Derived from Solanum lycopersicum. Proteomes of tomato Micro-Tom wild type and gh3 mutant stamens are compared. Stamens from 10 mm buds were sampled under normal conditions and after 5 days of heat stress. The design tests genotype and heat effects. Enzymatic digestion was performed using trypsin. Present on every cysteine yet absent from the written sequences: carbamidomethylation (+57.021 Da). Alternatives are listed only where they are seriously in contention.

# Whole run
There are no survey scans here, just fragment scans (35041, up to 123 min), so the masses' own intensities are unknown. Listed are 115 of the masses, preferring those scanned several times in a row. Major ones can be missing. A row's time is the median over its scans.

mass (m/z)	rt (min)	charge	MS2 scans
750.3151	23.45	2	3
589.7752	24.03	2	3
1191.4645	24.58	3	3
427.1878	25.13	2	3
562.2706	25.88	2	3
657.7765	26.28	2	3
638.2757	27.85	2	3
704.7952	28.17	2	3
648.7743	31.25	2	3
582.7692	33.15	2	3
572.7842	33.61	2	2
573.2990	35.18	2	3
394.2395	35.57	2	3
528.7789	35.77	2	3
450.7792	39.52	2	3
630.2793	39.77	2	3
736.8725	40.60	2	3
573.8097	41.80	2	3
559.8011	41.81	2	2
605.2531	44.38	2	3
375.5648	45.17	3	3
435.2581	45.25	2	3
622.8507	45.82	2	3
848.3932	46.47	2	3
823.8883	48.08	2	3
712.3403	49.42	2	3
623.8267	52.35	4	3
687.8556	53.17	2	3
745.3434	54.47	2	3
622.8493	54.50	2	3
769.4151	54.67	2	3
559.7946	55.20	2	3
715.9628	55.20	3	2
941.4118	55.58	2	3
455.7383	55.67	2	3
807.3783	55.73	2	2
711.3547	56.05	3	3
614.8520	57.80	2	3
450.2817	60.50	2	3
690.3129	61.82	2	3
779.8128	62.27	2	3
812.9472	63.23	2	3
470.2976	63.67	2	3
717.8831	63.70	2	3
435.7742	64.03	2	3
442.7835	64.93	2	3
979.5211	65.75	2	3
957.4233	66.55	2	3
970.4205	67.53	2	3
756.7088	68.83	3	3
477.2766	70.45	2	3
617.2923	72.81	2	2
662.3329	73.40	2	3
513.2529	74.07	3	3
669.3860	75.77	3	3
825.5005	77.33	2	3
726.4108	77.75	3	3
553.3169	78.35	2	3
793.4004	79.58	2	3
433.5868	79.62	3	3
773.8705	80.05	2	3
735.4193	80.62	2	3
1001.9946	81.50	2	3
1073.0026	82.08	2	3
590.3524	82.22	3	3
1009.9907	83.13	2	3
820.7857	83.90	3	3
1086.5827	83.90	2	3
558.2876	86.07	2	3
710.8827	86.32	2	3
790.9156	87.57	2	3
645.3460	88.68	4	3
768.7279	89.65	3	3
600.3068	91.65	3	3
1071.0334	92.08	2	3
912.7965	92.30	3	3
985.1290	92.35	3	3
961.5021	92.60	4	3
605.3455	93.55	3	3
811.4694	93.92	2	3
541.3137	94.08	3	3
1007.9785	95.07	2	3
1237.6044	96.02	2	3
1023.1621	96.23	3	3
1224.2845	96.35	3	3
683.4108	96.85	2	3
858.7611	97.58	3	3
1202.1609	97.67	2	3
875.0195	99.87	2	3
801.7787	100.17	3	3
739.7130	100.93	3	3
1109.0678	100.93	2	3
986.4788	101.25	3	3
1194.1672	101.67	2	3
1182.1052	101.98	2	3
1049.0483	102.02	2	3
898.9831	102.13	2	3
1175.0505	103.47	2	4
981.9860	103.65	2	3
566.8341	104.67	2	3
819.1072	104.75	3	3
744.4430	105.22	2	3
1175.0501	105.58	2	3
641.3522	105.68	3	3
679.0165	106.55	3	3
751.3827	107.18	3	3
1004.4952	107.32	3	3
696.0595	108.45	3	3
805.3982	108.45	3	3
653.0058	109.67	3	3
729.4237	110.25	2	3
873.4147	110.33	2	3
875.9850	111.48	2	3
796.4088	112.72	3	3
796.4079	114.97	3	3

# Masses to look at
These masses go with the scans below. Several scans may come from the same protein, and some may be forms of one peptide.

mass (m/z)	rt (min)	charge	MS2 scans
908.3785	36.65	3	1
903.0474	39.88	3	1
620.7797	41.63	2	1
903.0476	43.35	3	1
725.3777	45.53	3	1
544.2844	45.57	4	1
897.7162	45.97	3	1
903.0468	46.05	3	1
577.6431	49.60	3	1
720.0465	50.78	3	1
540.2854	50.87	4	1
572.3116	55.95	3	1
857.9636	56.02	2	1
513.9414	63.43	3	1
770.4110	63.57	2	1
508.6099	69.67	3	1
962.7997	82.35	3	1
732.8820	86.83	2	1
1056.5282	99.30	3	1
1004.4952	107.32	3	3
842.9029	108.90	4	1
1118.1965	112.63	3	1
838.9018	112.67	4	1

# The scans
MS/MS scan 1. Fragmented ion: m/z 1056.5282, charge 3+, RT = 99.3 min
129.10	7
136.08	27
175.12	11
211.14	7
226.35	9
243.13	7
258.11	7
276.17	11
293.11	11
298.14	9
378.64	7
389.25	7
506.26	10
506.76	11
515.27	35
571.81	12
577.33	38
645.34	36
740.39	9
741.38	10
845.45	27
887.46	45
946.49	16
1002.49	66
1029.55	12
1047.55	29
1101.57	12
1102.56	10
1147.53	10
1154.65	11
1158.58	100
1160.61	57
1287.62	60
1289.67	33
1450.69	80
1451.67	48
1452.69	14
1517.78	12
Likeliest peptide: RTLSSTAQTTIEIDSLYEGVDFYSTITR
Assignment confidence: secure, 99%
Lower-ranked matches: none
Source protein: a variant or close relative of Uncharacterized protein (LOC101247151, A0A3Q7HZV3)
Peak assignments:
- y10, 1158.58
- y12, 1450.69
- y8, 1002.49
- y11, 1287.62
- b11, 1160.61
- y7, 887.46
- y5, 577.33
- b12 2+, 645.34
- b10-H2O 2+, 515.27
- b12, 1289.67
- b10, 1047.55
- Y immonium, 136.08
- b8, 845.45
- b9, 946.49
- b14, 1517.78
- b11-H2O 2+, 571.81
- y9, 1101.57
- y1, 175.12
- y2, 276.17
- int YE, 293.11
- y19-H2O 2+, 1102.56
- y6, 740.39
- int IE, 243.13
- y3, 389.25

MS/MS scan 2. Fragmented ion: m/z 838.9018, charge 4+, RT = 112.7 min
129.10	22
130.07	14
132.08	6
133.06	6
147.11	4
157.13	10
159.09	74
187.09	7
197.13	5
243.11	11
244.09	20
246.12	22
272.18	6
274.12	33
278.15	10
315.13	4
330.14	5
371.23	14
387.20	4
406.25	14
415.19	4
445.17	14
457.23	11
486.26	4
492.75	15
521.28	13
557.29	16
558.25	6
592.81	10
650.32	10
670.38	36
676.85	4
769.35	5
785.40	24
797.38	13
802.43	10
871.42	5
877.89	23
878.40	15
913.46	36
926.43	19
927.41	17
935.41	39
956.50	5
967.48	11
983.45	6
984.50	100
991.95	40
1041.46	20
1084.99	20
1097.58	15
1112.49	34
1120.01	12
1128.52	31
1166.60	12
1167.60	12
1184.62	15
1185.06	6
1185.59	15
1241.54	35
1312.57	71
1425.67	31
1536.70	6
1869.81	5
Likeliest peptide: KIEDAIDQAISWLDSNQLAEADEFEDKMK
Assignment confidence: secure, 99%
Lower-ranked matches: none
Source protein: a variant or close relative of Uncharacterized protein (LOC101247151, A0A3Q7HZV3)
Peak assignments:
- b9, 984.50
- W immonium, 159.09
- y11, 1312.57
- y17 2+, 991.95
- y16 2+, 935.41
- b6, 670.38
- b8, 913.46
- y10, 1241.54
- y9, 1112.49
- int SW, 274.12
- y12, 1425.67
- y19 2+, 1128.52
- b7, 785.40
- y15 2+, 877.89
- int SW-CO, 246.12
- y1-H2O, 129.10
- y8, 1041.46
- int DQ, 244.09
- y18 2+, 1084.99
- y7, 926.43
- b5, 557.29
- b9 2+, 492.75
- b11, 1184.62
- b10, 1097.58
- y3, 406.25
- b3, 371.23
- int DSNQ, 445.17
- y4, 521.28
- y6, 797.38
- y19-NH3 2+, 1120.01
- b11-NH3, 1167.60
- b11-H2O, 1166.60
- b8 2+, 457.23
- int NQ, 243.11
- b9-NH3, 967.48
- b11 2+, 592.81
- y5, 650.32
- y2, 278.15
- y17-NH3 2+, 983.45
- y20 2+, 1185.06
- y13-NH3, 1536.70
- int SNQ, 330.14
- y16, 1869.81
- int ISW, 387.20
- y1, 147.11
- b4, 486.26
- b12-H2O 2+, 676.85
- int WLD, 415.19
- int DQA, 315.13

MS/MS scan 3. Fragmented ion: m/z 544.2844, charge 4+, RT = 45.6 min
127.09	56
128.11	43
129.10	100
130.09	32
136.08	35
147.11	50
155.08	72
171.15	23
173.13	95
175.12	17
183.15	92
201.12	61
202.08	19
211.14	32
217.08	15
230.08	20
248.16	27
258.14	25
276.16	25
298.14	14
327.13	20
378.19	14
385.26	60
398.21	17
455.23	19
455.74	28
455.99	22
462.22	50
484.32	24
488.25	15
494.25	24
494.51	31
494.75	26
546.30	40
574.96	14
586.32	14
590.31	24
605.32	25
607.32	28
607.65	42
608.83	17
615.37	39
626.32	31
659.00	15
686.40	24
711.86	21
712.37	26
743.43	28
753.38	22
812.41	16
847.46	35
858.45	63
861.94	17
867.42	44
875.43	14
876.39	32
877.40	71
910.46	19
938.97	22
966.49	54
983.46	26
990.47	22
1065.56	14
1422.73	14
Likeliest peptide: VTPGPGDKPM[+15.9949]IVVNYKGEEK
Assignment confidence: secure, 99%
Lower-ranked matches: none
Source protein: a variant or close relative of Uncharacterized protein (LOC101247151, A0A3Q7HZV3)
Peak assignments:
- y1-H2O, 129.10
- a2, 173.13
- b2, 201.12
- y8, 966.49
- y4, 462.22
- y1, 147.11
- y7, 867.42
- y16 3+ isotope, 607.65
- Y immonium, 136.08
- y1-NH3, 130.09
- y17 3+, 626.32
- y18 4+ isotope, 494.51
- y16 3+, 607.32
- y18 4+ 2nd isotope, 494.75
- y2-H2O, 258.14
- y2, 276.16
- y18 4+, 494.25
- y5, 590.31
- y6, 753.38
- y17 2+, 938.97
- y12 2+, 711.86
- int GPGD, 327.13
- y16 2+, 910.46
- y15 2+, 861.94
- int PGDK, 398.21
- y9, 1065.56
- y12, 1422.73
- y15 3+, 574.96

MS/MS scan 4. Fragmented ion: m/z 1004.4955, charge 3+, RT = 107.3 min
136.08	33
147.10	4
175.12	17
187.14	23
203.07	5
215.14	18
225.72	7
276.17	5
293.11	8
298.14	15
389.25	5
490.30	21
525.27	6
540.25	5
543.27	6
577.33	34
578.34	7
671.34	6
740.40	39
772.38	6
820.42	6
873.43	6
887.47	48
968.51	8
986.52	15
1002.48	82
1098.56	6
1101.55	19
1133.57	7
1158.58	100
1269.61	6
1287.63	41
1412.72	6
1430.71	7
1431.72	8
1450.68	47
Relative to scan 1, this peptide measures about 156.10 Da lighter. The peaks in common include that scan's y5, y6, y7, y8, y9, y10, y11 and y12. Moved by the same mass: scan 1's b12 to 1133.57 (b11 here).
Likeliest peptide: TLSSTAQTTIEIDSLYEGVDFYSTITR
Assignment confidence: secure, 99%
Lower-ranked matches: none
Source protein: a variant or close relative of Uncharacterized protein (LOC101247151, A0A3Q7HZV3)
Peak assignments:
- y10, 1158.58
- y8, 1002.48
- y7, 887.47
- y12, 1450.68
- y11, 1287.63
- y6, 740.40
- y5, 577.33
- Y immonium, 136.08
- a2, 187.14
- y4, 490.30
- y9, 1101.55
- b2, 215.14
- y1, 175.12
- b10-H2O, 986.52
- int YE, 293.11
- b14-H2O isotope, 1431.72
- b11, 1133.57
- b14-H2O, 1430.71
- b9-H2O, 873.43
- y11-H2O, 1269.61
- b6-H2O, 543.27
- b7-H2O, 671.34
- b8-H2O, 772.38
- y3, 389.25
- y2, 276.17
- int DS, 203.07

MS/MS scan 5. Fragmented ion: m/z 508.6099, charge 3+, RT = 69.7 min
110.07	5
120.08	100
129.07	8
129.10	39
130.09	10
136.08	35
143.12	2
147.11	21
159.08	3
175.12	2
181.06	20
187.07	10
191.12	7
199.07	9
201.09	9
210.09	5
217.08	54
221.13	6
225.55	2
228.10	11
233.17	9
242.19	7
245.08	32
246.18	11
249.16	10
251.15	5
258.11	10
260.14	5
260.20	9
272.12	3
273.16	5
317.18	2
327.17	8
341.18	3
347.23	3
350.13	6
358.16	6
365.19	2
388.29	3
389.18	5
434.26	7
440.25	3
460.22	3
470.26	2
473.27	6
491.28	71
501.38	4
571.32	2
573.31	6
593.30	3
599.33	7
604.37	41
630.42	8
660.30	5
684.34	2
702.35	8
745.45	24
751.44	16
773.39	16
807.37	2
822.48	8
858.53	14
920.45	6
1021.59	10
Likeliest peptide: MKEIAEAFLGSTVK
Assignment confidence: secure, 99%
Lower-ranked matches: none
Source protein: a variant or close relative of Uncharacterized protein (LOC101247151, A0A3Q7HZV3)
Peak assignments:
- F immonium, 120.08
- y5, 491.28
- y6, 604.37
- y1-H2O, 129.10
- y1, 147.11
- y7, 751.44
- b7, 773.39
- y2, 246.18
- y1-NH3, 130.09
- int AE, 201.09
- b6, 702.35
- y8, 822.48
- y4, 434.26
- b8, 920.45
- b5, 573.31
- y5-H2O, 473.27
- b2, 260.14
- b3, 389.18
- y3, 347.23
- int AEA, 272.12
- b6-H2O, 684.34
Apparently also in the isolation window: DEAGEYLDELKLK [z=3] - b2 245.08, y2 260.20, y3 388.29, y4 501.38, y5 630.42, y6 745.45, y7 858.53, y8 1021.59

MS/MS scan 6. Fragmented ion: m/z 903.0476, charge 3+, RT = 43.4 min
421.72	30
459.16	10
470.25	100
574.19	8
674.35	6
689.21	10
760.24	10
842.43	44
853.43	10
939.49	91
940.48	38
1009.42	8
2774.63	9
Likeliest peptide: M[+15.9949]YQGAGGEAGAPMDDDDAPPAGSTGAGPK
Assignment confidence: uncertain, 50%
Lower-ranked matches: MYQGAGGEAGAPM[+15.9949]DDDDAPPAGSTGAGPK, outside chance, 5%
The fragments leave the site open.
Source protein: a variant or close relative of Uncharacterized protein (LOC101247151, A0A3Q7HZV3), if the peptide is right
Peak assignments (first sequence):
- y11 2+, 470.25
- y11, 939.49
- y10, 842.43
- y10 2+, 421.72
- int PMDD, 459.16
- int PMDDDD, 689.21
- b11, 1009.42
- y8, 674.35

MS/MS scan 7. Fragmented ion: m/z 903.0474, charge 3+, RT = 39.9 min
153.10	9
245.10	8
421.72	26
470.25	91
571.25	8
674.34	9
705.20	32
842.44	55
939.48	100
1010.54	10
Likeliest peptide: M[+15.9949]YQGAGGEAGAPMDDDDAPPAGSTGAGPK
Assignment confidence: outside chance, 35%
Lower-ranked matches: MYQGAGGEAGAPM[+15.9949]DDDDAPPAGSTGAGPK, outside chance, 25%
The fragments leave the site open.
Source protein: a variant or close relative of Uncharacterized protein (LOC101247151, A0A3Q7HZV3), if the peptide is right
Peak assignments (first sequence):
- y11, 939.48
- y11 2+, 470.25
- y10, 842.44
- y10 2+, 421.72
- y12, 1010.54
- y8, 674.34

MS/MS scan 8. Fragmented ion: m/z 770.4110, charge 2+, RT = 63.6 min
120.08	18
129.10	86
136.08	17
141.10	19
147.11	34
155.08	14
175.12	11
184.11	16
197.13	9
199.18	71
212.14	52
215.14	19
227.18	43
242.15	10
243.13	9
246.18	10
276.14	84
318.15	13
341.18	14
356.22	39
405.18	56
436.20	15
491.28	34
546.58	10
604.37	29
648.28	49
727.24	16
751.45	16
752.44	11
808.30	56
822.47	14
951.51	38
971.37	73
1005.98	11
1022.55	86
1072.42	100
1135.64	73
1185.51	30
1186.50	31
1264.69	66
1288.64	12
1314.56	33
Compared with scan 5, the neutral mass is about 16.00 Da heavier. Recurring here: that scan's y1, y2, y5, y6 and y8. Moved by the same mass: that scan's b2 to 276.14, b3 to 405.18.
Likeliest peptide: M[+15.9949]KEIAEAFLGSTVK
Assignment confidence: secure, 99%
Lower-ranked matches: none
Source protein: a variant or close relative of Uncharacterized protein (LOC101247151, A0A3Q7HZV3)
Peak assignments:
- y1-H2O, 129.10
- y10, 1022.55
- b2, 276.14
- y11, 1135.64
- y12, 1264.69
- b3, 405.18
- b2-CH4SO, 212.14
- y9, 951.51
- y5, 491.28
- y1, 147.11
- y6, 604.37
- F immonium, 120.08
- y8, 822.47
- b3-CH4SO, 341.18
- y2, 246.18

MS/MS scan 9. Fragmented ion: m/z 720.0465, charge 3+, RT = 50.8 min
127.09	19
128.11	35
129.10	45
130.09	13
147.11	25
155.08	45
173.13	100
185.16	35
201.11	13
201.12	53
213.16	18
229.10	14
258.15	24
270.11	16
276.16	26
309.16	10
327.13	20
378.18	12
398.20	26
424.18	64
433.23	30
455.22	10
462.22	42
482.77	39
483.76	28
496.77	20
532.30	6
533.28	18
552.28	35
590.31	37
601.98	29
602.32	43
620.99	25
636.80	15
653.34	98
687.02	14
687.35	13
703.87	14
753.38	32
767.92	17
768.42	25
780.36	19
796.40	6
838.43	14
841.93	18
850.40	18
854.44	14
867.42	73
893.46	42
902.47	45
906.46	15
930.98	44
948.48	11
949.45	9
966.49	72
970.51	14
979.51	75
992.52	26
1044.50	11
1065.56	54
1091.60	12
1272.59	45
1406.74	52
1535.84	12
Compared with scan 3, the neutral mass is about 15.99 Da lighter. Recurring here: scan 3's y1, y2, y4, y5, y6, y7, y8 and y9. Shifted by that mass, divided by the ion's charge: that scan's y12 to 1406.74, y12 2+ to 703.87, y16 2+ to 902.47, y17 2+ to 930.98, y17 3+ to 620.99.
Likeliest peptide: VTPGPGDKPMIVVNYKGEEK
Assignment confidence: secure, 99%
Lower-ranked matches: none
Source protein: a variant or close relative of Uncharacterized protein (LOC101247151, A0A3Q7HZV3)
Peak assignments:
- a2, 173.13
- y18 3+, 653.34
- y18 2+, 979.51
- y7, 867.42
- y8, 966.49
- int PGPGD, 424.18
- y9, 1065.56
- b2, 201.12
- y12, 1406.74
- y16 2+, 902.47
- y1-H2O, 129.10
- int PG, 155.08
- y17 2+, 930.98
- y16-H2O 2+, 893.46
- y4, 462.22
- y5, 590.31
- int PGPGDK, 552.28
- int IV-CO, 185.16
- y6, 753.38
- int PGDK, 398.20
- y2, 276.16
- y17 3+, 620.99
- y1, 147.11
- y2-H2O, 258.15
- int GPGD, 327.13
- int PG-CO, 127.09
- y7-NH3, 850.40
- int IV, 213.16
- y9 2+, 533.28
- y13 2+, 767.92
- int PGD, 270.11
- int PM, 229.10
- y12 2+, 703.87
- y19 3+, 687.02
- y18-H2O 2+, 970.51
- y1-NH3, 130.09
- int PM-CO, 201.11
- y8-H2O, 948.48
- int PGPG, 309.16

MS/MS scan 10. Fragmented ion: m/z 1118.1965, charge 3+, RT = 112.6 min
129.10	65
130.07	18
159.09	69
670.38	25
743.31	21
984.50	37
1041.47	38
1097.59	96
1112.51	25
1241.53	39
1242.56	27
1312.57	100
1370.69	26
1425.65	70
Same neutral mass as scan 2, at another charge and at about the same time. The peaks in common include scan 2's b6, b9, b10, y10, y11 and y12.
Likeliest peptide: KIEDAIDQAISWLDSNQLAEADEFEDKMK
Assignment confidence: probable, 90%
Lower-ranked matches: none
Source protein: a variant or close relative of Uncharacterized protein (LOC101247151, A0A3Q7HZV3)
Peak assignments:
- y11, 1312.57
- b10, 1097.59
- y12, 1425.65
- W immonium, 159.09
- y1-H2O, 129.10
- y10, 1241.53
- b9, 984.50
- b12, 1370.69
- b6, 670.38

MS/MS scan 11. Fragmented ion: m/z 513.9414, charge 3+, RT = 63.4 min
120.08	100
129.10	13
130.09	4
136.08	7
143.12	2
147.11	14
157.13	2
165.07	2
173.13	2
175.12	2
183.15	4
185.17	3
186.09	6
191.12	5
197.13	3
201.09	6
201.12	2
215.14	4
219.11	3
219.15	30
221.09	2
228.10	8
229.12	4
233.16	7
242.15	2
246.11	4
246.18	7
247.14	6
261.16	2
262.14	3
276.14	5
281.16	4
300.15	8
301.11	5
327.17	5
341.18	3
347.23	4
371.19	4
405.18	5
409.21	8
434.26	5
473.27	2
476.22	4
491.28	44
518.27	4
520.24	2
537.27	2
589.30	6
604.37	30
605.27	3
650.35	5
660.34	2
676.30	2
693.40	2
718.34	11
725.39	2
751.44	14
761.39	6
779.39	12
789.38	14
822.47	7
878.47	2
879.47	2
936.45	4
The same neutral mass as scan 8, in a different charge state and at about the same time. Recurring here: scan 8's b2, b3, y1, y2, y5, y6 and y8.
Likeliest peptide: M[+15.9949]KEIAEAFLGSTVK
Assignment confidence: secure, 99%
Lower-ranked matches: none
Source protein: a variant or close relative of Uncharacterized protein (LOC101247151, A0A3Q7HZV3)
Peak assignments:
- F immonium, 120.08
- y5, 491.28
- y6, 604.37
- y1, 147.11
- y7, 751.44
- b7, 789.38
- y1-H2O, 129.10
- b6, 718.34
- int GST-H2O, 228.10
- int FL-CO, 233.16
- y2, 246.18
- y8, 822.47
- b5, 589.30
- int AE, 201.09
- a7, 761.39
- b3, 405.18
- int AF-CO, 191.12
- b2, 276.14
- y4, 434.26
- b8, 936.45
- y3, 347.23
- b4, 518.27
- y1-NH3, 130.09
- int GST, 246.11
- b3-CH4SO, 341.18
- int AF, 219.11
- b7-CH4SO, 725.39
- y5-H2O, 473.27
- int FL, 261.16
- int TV-CO, 173.13
- int TV, 201.12
Apparently also in the isolation window: FVEIQFDK [z=2] - b2 247.14, y2 262.14, y3 409.21, y4 537.27, y5 650.35, y6 779.39, y7 878.47

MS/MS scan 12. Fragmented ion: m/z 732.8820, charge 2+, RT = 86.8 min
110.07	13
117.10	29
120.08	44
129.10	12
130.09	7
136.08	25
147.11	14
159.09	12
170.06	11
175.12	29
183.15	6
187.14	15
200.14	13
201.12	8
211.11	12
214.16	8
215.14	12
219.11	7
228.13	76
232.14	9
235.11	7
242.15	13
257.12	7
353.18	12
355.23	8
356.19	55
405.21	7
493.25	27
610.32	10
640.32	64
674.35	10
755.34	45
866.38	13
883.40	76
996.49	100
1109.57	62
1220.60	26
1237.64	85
Likeliest peptide: VQQLLQDFFNGR
Assignment confidence: secure, 99%
Lower-ranked matches: none
Source protein: a variant or close relative of Uncharacterized protein (LOC101247151, A0A3Q7HZV3)
Peak assignments:
- y8, 996.49
- y10, 1237.64
- y7, 883.40
- b2, 228.13
- y5, 640.32
- y9, 1109.57
- b3, 356.19
- y6, 755.34
- F immonium, 120.08
- y1, 175.12
- y4, 493.25
- y10-NH3, 1220.60
- a2, 200.14
- int QL, 242.15
- y7-NH3, 866.38
- b2-NH3, 211.11
- y11-H2O 2+, 674.35
- y2, 232.14
- int QLL, 355.23
- int QL-CO, 214.16
- int QQ, 257.12

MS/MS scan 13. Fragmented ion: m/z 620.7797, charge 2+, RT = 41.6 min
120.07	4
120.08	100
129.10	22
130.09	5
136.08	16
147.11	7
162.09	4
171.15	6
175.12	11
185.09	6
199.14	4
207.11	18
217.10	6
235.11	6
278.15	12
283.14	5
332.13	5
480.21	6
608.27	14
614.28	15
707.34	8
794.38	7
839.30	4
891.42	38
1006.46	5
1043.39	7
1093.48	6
Likeliest peptide: FSDPSVQSDMK
Assignment confidence: secure, 99%
Lower-ranked matches: none
Source protein: a variant or close relative of Uncharacterized protein (LOC101247151, A0A3Q7HZV3)
Peak assignments:
- F immonium, 120.08
- y8, 891.42
- y1-H2O, 129.10
- a2, 207.11
- int PSVQSD, 614.28
- y5, 608.27
- y2, 278.15
- y6, 707.34
- y1, 147.11
- y7, 794.38
- b2, 235.11
- y10, 1093.48
- int PS, 185.09
- b2-H2O, 217.10
- y4, 480.21
- y9, 1006.46
- b3-H2O, 332.13
- y1-NH3, 130.09

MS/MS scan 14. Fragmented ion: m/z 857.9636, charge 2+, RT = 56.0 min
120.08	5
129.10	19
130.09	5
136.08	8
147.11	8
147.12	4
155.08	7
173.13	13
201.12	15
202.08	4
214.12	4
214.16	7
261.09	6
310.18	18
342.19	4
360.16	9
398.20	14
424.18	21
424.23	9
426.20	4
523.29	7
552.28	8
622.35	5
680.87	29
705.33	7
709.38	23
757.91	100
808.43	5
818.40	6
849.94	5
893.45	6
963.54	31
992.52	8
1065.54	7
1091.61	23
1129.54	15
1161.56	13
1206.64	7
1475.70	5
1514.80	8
Against scan 9, the neutral mass is about 443.21 Da lighter. Recurring here: that scan's b2 and y1. Moved by the same mass, divided by the ion's charge: scan 9's y6 to 310.18 (y2 here), y8 to 523.29 (y4 here), y9 to 622.35 (y5 here), y12 to 963.54 (y8 here), y16 2+ to 680.87 (y12 2+ here).
Likeliest peptide: VTPGPGDKPMIVVNYK
Assignment confidence: secure, 99%
Lower-ranked matches: none
Source protein: a variant or close relative of Uncharacterized protein (LOC101247151, A0A3Q7HZV3)
Peak assignments:
- y14 2+, 757.91
- y8, 963.54
- y12 2+, 680.87
- y13 2+, 709.38
- y9, 1091.61
- int PGPGD, 424.18
- y1-H2O, 129.10
- y2, 310.18
- b2, 201.12
- int PGDK, 398.20
- a2, 173.13
- y14, 1514.80
- Y immonium, 136.08
- int PGPGDK, 552.28
- y1, 147.11
- y4, 523.29
- int PG, 155.08
- y10, 1206.64
- y1-NH3, 130.09
- y15 2+, 808.43
- y5, 622.35
- int VN, 214.12

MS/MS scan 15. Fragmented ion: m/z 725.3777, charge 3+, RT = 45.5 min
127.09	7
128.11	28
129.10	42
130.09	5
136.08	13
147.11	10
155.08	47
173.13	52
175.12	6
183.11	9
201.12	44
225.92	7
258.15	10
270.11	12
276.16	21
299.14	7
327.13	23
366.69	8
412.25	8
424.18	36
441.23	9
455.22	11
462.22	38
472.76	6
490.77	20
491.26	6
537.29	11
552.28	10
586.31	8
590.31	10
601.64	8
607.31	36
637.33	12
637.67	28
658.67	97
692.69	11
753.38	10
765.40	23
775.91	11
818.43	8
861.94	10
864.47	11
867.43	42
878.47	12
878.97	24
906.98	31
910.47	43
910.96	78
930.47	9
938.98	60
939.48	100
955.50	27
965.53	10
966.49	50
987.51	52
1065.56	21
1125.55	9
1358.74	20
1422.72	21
Same neutral mass as scan 3, at another charge and at about the same time. Recurring here: that scan's y6, y7, y8, y9, y12, y15 2+, y16 2+ and y17 2+.
Likeliest peptide: VTPGPGDKPM[+15.9949]IVVNYKGEEK
Assignment confidence: secure, 99%
Lower-ranked matches: none
Source protein: a variant or close relative of Uncharacterized protein (LOC101247151, A0A3Q7HZV3)
Peak assignments:
- y17 2+ isotope, 939.48
- y18 3+, 658.67
- y16 2+ isotope, 910.96
- y17 2+, 938.98
- a2, 173.13
- y18 2+, 987.51
- y8, 966.49
- b2, 201.12
- y16 2+, 910.47
- y1-H2O, 129.10
- y7, 867.43
- y4, 462.22
- int PGPGD, 424.18
- y17-CH4SO 2+, 906.98
- y18-CH4SO 2+, 955.50
- y16-CH4SO 2+ isotope, 878.97
- y2, 276.16
- y9, 1065.56
- y12, 1422.72
- y12-CH4SO, 1358.74
- Y immonium, 136.08
- y16-CH4SO 2+, 878.47
- int PGD, 270.11
- y13 2+, 775.91
- y15 2+, 861.94
- y1, 147.11
- int PGPGDK, 552.28
- y6, 753.38
- y5, 590.31
- y2-H2O, 258.15
- y17-NH3 2+, 930.47
- b2-H2O, 183.11
- b6-H2O, 491.26
- y1-NH3, 130.09
Apparently also in the isolation window: YYCTVIDAPGHR [z=2] - y1 175.12, b2 327.13, y5 537.29, y7 765.40, y8 864.47, y10 1125.55

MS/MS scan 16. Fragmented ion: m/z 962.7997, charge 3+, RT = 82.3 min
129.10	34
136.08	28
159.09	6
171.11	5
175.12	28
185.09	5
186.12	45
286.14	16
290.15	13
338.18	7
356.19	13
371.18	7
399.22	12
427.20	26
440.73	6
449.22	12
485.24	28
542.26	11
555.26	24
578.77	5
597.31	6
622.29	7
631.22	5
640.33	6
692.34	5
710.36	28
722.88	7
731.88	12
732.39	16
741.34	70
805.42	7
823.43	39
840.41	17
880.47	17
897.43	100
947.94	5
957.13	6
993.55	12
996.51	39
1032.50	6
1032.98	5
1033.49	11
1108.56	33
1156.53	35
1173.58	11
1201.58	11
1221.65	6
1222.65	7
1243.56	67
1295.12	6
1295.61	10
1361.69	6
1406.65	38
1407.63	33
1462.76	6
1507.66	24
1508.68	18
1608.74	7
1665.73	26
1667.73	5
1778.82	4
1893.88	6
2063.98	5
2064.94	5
Likeliest peptide: [+42.0106]-AGKGEGPAIGIDLGTTYSCVGVWQHDR
Assignment confidence: secure, 99%
Lower-ranked matches: none
Source protein: Uncharacterized protein (LOC101247151, A0A3Q7HZV3) (or a close relative)
Peak assignments:
- y7, 897.43
- y5, 741.34
- y10, 1243.56
- int GK, 186.12
- y8, 996.51
- b9, 823.43
- y11, 1406.65
- y9, 1156.53
- b12, 1108.56
- y1, 175.12
- b5, 485.24
- Y immonium, 136.08
- y3, 427.20
- y14, 1665.73
- y12, 1507.66
- y4, 555.26
- b10, 880.47
- y6, 840.41
- int GID, 286.14
- b16-NH3 2+, 732.39
- b4, 356.19
- y2, 290.15
- int IGID, 399.22
- y7 2+, 449.22
- b11, 993.55
- b16-H2O 2+, 731.88
- y22 2+, 1201.58
- b6, 542.26
- b9-H2O, 805.42
- y10 2+, 622.29
- y13, 1608.74
- y5 2+, 371.18
- b4-H2O, 338.18
- b13 isotope, 1222.65
- y16, 1893.88
- b13, 1221.65
- b15-H2O, 1361.69
- b16-H2O, 1462.76
- y18 2+, 1032.50
- precursor-NH3 3+, 957.13
- W immonium, 159.09
- b10 2+, 440.73
- y18, 2063.98
- b8-H2O, 692.34
- y9 2+, 578.77
- int IG, 171.11
- y15, 1778.82

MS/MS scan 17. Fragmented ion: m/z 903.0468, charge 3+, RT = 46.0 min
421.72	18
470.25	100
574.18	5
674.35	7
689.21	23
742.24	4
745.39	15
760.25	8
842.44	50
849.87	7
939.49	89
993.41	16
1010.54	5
Likeliest peptide: MYQGAGGEAGAPM[+15.9949]DDDDAPPAGSTGAGPK
Assignment confidence: uncertain, 50%
Lower-ranked matches: M[+15.9949]YQGAGGEAGAPMDDDDAPPAGSTGAGPK, outside chance, 10%
The fragments leave the site open.
Source protein: a variant or close relative of Uncharacterized protein (LOC101247151, A0A3Q7HZV3), if the peptide is right
Peak assignments (first sequence):
- y11 2+, 470.25
- y11, 939.49
- y10, 842.44
- y10 2+, 421.72
- b11, 993.41
- y9, 745.39
- y8, 674.35
- y12, 1010.54

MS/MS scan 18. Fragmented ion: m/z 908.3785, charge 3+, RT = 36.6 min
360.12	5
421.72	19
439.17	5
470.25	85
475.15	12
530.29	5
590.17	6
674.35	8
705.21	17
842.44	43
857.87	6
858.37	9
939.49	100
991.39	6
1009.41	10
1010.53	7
Likeliest peptide: M[+15.9949]YQGAGGEAGAPM[+15.9949]DDDDAPPAGSTGAGPK
Assignment confidence: probable, 90%
Lower-ranked matches: none
Source protein: a variant or close relative of Uncharacterized protein (LOC101247151, A0A3Q7HZV3)
Peak assignments:
- y11, 939.49
- y11 2+, 470.25
- y10, 842.44
- y10 2+, 421.72
- int PM[+15.9949]DDDD, 705.21
- int PM[+15.9949]DD, 475.15
- b11, 1009.41
- y18 2+ isotope, 858.37
- y8, 674.35
- y12, 1010.53
- int PM[+15.9949]DDD, 590.17
- y18 2+, 857.87
- b11-H2O, 991.39
- int PM[+15.9949]D, 360.12
- b3, 439.17

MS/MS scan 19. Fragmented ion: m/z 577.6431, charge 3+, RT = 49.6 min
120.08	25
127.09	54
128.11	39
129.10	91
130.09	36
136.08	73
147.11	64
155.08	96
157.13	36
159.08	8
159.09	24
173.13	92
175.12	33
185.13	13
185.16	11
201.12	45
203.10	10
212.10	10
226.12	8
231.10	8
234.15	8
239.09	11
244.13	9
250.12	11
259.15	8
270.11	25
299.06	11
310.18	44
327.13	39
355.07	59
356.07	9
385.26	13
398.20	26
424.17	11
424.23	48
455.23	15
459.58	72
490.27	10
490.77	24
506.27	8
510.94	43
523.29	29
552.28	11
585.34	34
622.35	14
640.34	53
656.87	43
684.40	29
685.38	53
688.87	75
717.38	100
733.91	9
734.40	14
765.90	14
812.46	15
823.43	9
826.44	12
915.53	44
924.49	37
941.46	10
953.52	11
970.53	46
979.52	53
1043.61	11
Against scan 14, the neutral mass is about 15.99 Da heavier. Recurring here: scan 14's b2, y1, y2, y4 and y5. Moved by the same mass, divided by the ion's charge: scan 14's y8 to 979.52, y12 2+ to 688.87, y13 2+ to 717.38, y14 2+ to 765.90.
Likeliest peptide: VTPGPGDKPM[+15.9949]IVVNYK
Assignment confidence: secure, 99%
Lower-ranked matches: none
Source protein: a variant or close relative of Uncharacterized protein (LOC101247151, A0A3Q7HZV3)
Peak assignments:
- y13 2+, 717.38
- a2, 173.13
- y1-H2O, 129.10
- y12 2+, 688.87
- Y immonium, 136.08
- y1, 147.11
- y8, 979.52
- y13-CH4SO 2+, 685.38
- y11 2+, 640.34
- b2, 201.12
- y2, 310.18
- y8-CH4SO, 915.53
- y14 3+, 510.94
- y12-CH4SO 2+, 656.87
- int GPGD, 327.13
- y1-NH3, 130.09
- y4, 523.29
- int PGDK, 398.20
- int PGD, 270.11
- y5, 622.35
- y14 2+, 765.90
- int PGPGDK, 552.28
- int GPG, 212.10
- y8 2+, 490.27
- y4-NH3, 506.27

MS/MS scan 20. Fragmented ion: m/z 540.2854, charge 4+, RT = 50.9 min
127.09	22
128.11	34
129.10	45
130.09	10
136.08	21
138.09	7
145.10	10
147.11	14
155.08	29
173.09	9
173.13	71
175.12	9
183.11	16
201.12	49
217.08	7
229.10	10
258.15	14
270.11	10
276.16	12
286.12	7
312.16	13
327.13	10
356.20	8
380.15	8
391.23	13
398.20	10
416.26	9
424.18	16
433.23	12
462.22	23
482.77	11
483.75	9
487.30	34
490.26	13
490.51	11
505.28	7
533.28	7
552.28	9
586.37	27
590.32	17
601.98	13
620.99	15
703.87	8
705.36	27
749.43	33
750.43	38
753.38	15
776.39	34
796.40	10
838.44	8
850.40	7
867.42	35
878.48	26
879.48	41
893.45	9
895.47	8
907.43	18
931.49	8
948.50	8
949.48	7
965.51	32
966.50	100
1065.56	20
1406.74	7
Same neutral mass as scan 9, at another charge and at about the same time. Shared peaks include that scan's y5, y6, y7, y9, y9 2+, y12, y12 2+ and y17 3+.
Likeliest peptide: VTPGPGDKPMIVVNYKGEEK
Assignment confidence: secure, 99%
Lower-ranked matches: none
Source protein: a variant or close relative of Uncharacterized protein (LOC101247151, A0A3Q7HZV3)
Peak assignments:
- a2, 173.13
- b2, 201.12
- y1-H2O, 129.10
- y7, 867.42
- b15-NH3 2+, 776.39
- int PG, 155.08
- y4, 462.22
- int PG-CO, 127.09
- Y immonium, 136.08
- y9, 1065.56
- y5, 590.32
- int PGPGD, 424.18
- b2-H2O, 183.11
- y6, 753.38
- y17 3+, 620.99
- y1, 147.11
- y2-H2O, 258.15
- y16 3+, 601.98
- y18 4+, 490.26
- y2, 276.16
- y18 4+ isotope, 490.51
- int GPGD, 327.13
- int PGD, 270.11
- y1-NH3, 130.09
- int PM, 229.10
- int PGDK, 398.20
- y8 2+, 483.75
- int PGPGDK, 552.28
- y12 2+, 703.87
- y9 2+, 533.28
- y12, 1406.74
- y7-NH3, 850.40
- int VNYK, 505.28

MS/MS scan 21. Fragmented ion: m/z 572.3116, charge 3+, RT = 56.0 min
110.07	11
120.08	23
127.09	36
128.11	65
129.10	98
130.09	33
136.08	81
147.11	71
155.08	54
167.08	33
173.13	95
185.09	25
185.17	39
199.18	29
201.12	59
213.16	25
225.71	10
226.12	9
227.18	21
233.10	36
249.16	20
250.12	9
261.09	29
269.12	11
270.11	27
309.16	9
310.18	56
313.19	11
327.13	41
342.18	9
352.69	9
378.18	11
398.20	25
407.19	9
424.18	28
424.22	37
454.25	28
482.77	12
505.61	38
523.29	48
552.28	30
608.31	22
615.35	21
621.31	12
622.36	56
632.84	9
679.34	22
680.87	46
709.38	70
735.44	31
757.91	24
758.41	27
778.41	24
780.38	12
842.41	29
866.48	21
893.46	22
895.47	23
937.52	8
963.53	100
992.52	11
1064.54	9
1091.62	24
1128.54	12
Same neutral mass as scan 14, at another charge and at about the same time. Shared peaks include that scan's y1, y2, y4, y5, y8, y12 2+, y13 2+ and y14 2+.
Likeliest peptide: VTPGPGDKPMIVVNYK
Assignment confidence: secure, 99%
Lower-ranked matches: none
Source protein: a variant or close relative of Uncharacterized protein (LOC101247151, A0A3Q7HZV3)
Peak assignments:
- y8, 963.53
- y1-H2O, 129.10
- a2, 173.13
- Y immonium, 136.08
- y1, 147.11
- y13 2+, 709.38
- b2, 201.12
- y5, 622.36
- y2, 310.18
- int PG, 155.08
- y4, 523.29
- y12 2+, 680.87
- int GPGD, 327.13
- int IV-CO, 185.17
- y14 3+, 505.61
- y3, 424.22
- int PG-CO, 127.09
- y1-NH3, 130.09
- y6, 735.44
- int PGPGDK, 552.28
- int PGPGD, 424.18
- y14 2+ isotope, 758.41
- int PGD, 270.11
- int PGDK, 398.20
- int IV, 213.16
- y14 2+, 757.91
- y7, 866.48
- int VVN, 313.19
- y3-NH3, 407.19
- int PMI, 342.18

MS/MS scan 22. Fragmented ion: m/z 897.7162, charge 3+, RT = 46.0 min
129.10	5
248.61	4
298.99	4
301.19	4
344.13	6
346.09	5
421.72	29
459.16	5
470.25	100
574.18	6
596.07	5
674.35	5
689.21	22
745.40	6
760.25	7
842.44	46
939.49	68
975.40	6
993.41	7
Relative to scan 18, this peptide measures about 31.99 Da lighter. The peaks in common include scan 18's y8, y10, y10 2+, y11 and y11 2+.
Likeliest peptide: MYQGAGGEAGAPMDDDDAPPAGSTGAGPK
Assignment confidence: uncertain, 60%
Lower-ranked matches: none
Source protein: a variant or close relative of Uncharacterized protein (LOC101247151, A0A3Q7HZV3), if the peptide is right
Peak assignments:
- y11 2+, 470.25
- y11, 939.49
- y10, 842.44
- y10 2+, 421.72
- int PMDDDD, 689.21
- b11, 993.41
- b11-H2O, 975.40
- y9, 745.40
- int PMD, 344.13
- y1-H2O, 129.10
- y8, 674.35
- int DDD, 346.09
- int PMDD, 459.16
- y3, 301.19

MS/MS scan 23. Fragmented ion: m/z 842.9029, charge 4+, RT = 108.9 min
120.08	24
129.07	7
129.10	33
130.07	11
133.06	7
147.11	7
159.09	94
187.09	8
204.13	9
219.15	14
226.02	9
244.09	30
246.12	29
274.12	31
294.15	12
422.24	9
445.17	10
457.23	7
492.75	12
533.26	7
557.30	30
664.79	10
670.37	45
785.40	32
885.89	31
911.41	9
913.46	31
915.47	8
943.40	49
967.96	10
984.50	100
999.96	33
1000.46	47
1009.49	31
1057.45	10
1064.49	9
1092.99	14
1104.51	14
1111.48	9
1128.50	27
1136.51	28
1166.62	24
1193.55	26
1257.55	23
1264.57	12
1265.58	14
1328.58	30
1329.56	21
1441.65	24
Against scan 2, the neutral mass is about 16.00 Da heavier. The peaks in common include scan 2's b5, b6, b7, b8, b8 2+, b9, b9 2+ and y1. Moved by the same mass: scan 2's y8 to 1057.45, y9 to 1128.50, y10 to 1257.55, y11 to 1328.58, y12 to 1441.65.
Likeliest peptide: KIEDAIDQAISWLDSNQLAEADEFEDKM[+15.9949]K
Assignment confidence: secure, 99%
Lower-ranked matches: none
Source protein: a variant or close relative of Uncharacterized protein (LOC101247151, A0A3Q7HZV3)
Peak assignments:
- b9, 984.50
- W immonium, 159.09
- y16 2+, 943.40
- y17 2+ isotope, 1000.46
- b6, 670.37
- y17 2+, 999.96
- y1-H2O, 129.10
- b7, 785.40
- int SW, 274.12
- b8, 913.46
- y15 2+, 885.89
- y11, 1328.58
- int DQ, 244.09
- b5, 557.30
- int SW-CO, 246.12
- y19 2+, 1136.51
- y9, 1128.50
- F immonium, 120.08
- b11-H2O, 1166.62
- y12, 1441.65
- y10, 1257.55
- y19-CH4SO 2+, 1104.51
- y11-CH4SO isotope, 1265.58
- y18 2+, 1092.99
- y2, 294.15
- b9 2+, 492.75
- y11-CH4SO, 1264.57
- int DSNQ, 445.17
- y8, 1057.45
- y11 2+, 664.79
- y17-CH4SO 2+, 967.96
- y16-CH4SO 2+, 911.41
- y3, 422.24
- y9-CH4SO, 1064.49
- b8 2+, 457.23
- y1, 147.11

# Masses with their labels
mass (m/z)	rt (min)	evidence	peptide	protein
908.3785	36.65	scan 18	M[+15.9949]YQGAGGEAGAPM[+15.9949]DDDDAPPAGSTGAGPK	a variant or close relative of Uncharacterized protein (A0A3Q7HZV3)
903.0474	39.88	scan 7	M[+15.9949]YQGAGGEAGAPMDDDDAPPAGSTGAGPK (only a guess)	a variant or close relative of Uncharacterized protein (A0A3Q7HZV3), if the peptide is right
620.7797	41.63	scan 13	FSDPSVQSDMK	a variant or close relative of Uncharacterized protein (A0A3Q7HZV3)
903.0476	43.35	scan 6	M[+15.9949]YQGAGGEAGAPMDDDDAPPAGSTGAGPK (uncertain)	a variant or close relative of Uncharacterized protein (A0A3Q7HZV3), if the peptide is right
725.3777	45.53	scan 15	VTPGPGDKPM[+15.9949]IVVNYKGEEK	a variant or close relative of Uncharacterized protein (A0A3Q7HZV3)
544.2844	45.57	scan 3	VTPGPGDKPM[+15.9949]IVVNYKGEEK	a variant or close relative of Uncharacterized protein (A0A3Q7HZV3)
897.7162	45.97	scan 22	MYQGAGGEAGAPMDDDDAPPAGSTGAGPK (uncertain)	a variant or close relative of Uncharacterized protein (A0A3Q7HZV3), if the peptide is right
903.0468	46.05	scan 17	MYQGAGGEAGAPM[+15.9949]DDDDAPPAGSTGAGPK (only a guess)	a variant or close relative of Uncharacterized protein (A0A3Q7HZV3), if the peptide is right
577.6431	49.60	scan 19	VTPGPGDKPM[+15.9949]IVVNYK	a variant or close relative of Uncharacterized protein (A0A3Q7HZV3)
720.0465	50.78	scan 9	VTPGPGDKPMIVVNYKGEEK	a variant or close relative of Uncharacterized protein (A0A3Q7HZV3)
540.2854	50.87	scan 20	VTPGPGDKPMIVVNYKGEEK	a variant or close relative of Uncharacterized protein (A0A3Q7HZV3)
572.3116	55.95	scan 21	VTPGPGDKPMIVVNYK	a variant or close relative of Uncharacterized protein (A0A3Q7HZV3)
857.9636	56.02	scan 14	VTPGPGDKPMIVVNYK	a variant or close relative of Uncharacterized protein (A0A3Q7HZV3)
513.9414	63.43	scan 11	M[+15.9949]KEIAEAFLGSTVK	a variant or close relative of Uncharacterized protein (A0A3Q7HZV3)
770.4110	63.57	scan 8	M[+15.9949]KEIAEAFLGSTVK	a variant or close relative of Uncharacterized protein (A0A3Q7HZV3)
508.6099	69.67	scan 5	MKEIAEAFLGSTVK	a variant or close relative of Uncharacterized protein (A0A3Q7HZV3)
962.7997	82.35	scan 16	[+42.0106]-AGKGEGPAIGIDLGTTYSCVGVWQHDR	Uncharacterized protein (A0A3Q7HZV3) (or a close relative)
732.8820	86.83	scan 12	VQQLLQDFFNGR	a variant or close relative of Uncharacterized protein (A0A3Q7HZV3)
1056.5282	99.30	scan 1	RTLSSTAQTTIEIDSLYEGVDFYSTITR	a variant or close relative of Uncharacterized protein (A0A3Q7HZV3)
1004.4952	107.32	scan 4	TLSSTAQTTIEIDSLYEGVDFYSTITR	a variant or close relative of Uncharacterized protein (A0A3Q7HZV3)
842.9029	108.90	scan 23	KIEDAIDQAISWLDSNQLAEADEFEDKM[+15.9949]K	a variant or close relative of Uncharacterized protein (A0A3Q7HZV3)
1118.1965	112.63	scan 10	KIEDAIDQAISWLDSNQLAEADEFEDKMK	a variant or close relative of Uncharacterized protein (A0A3Q7HZV3)
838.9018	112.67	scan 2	KIEDAIDQAISWLDSNQLAEADEFEDKMK	a variant or close relative of Uncharacterized protein (A0A3Q7HZV3)

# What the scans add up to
- Scans 1, 2, 3, 4, 5, 8, 9, 10, 11, 12, 13, 14, 15, 16, 18, 19, 20, 21 and 23: 10 peptides of Uncharacterized protein (LOC101247151, A0A3Q7HZV3) or of its close relatives. Scans 6, 7, 17 and 22 may belong here too.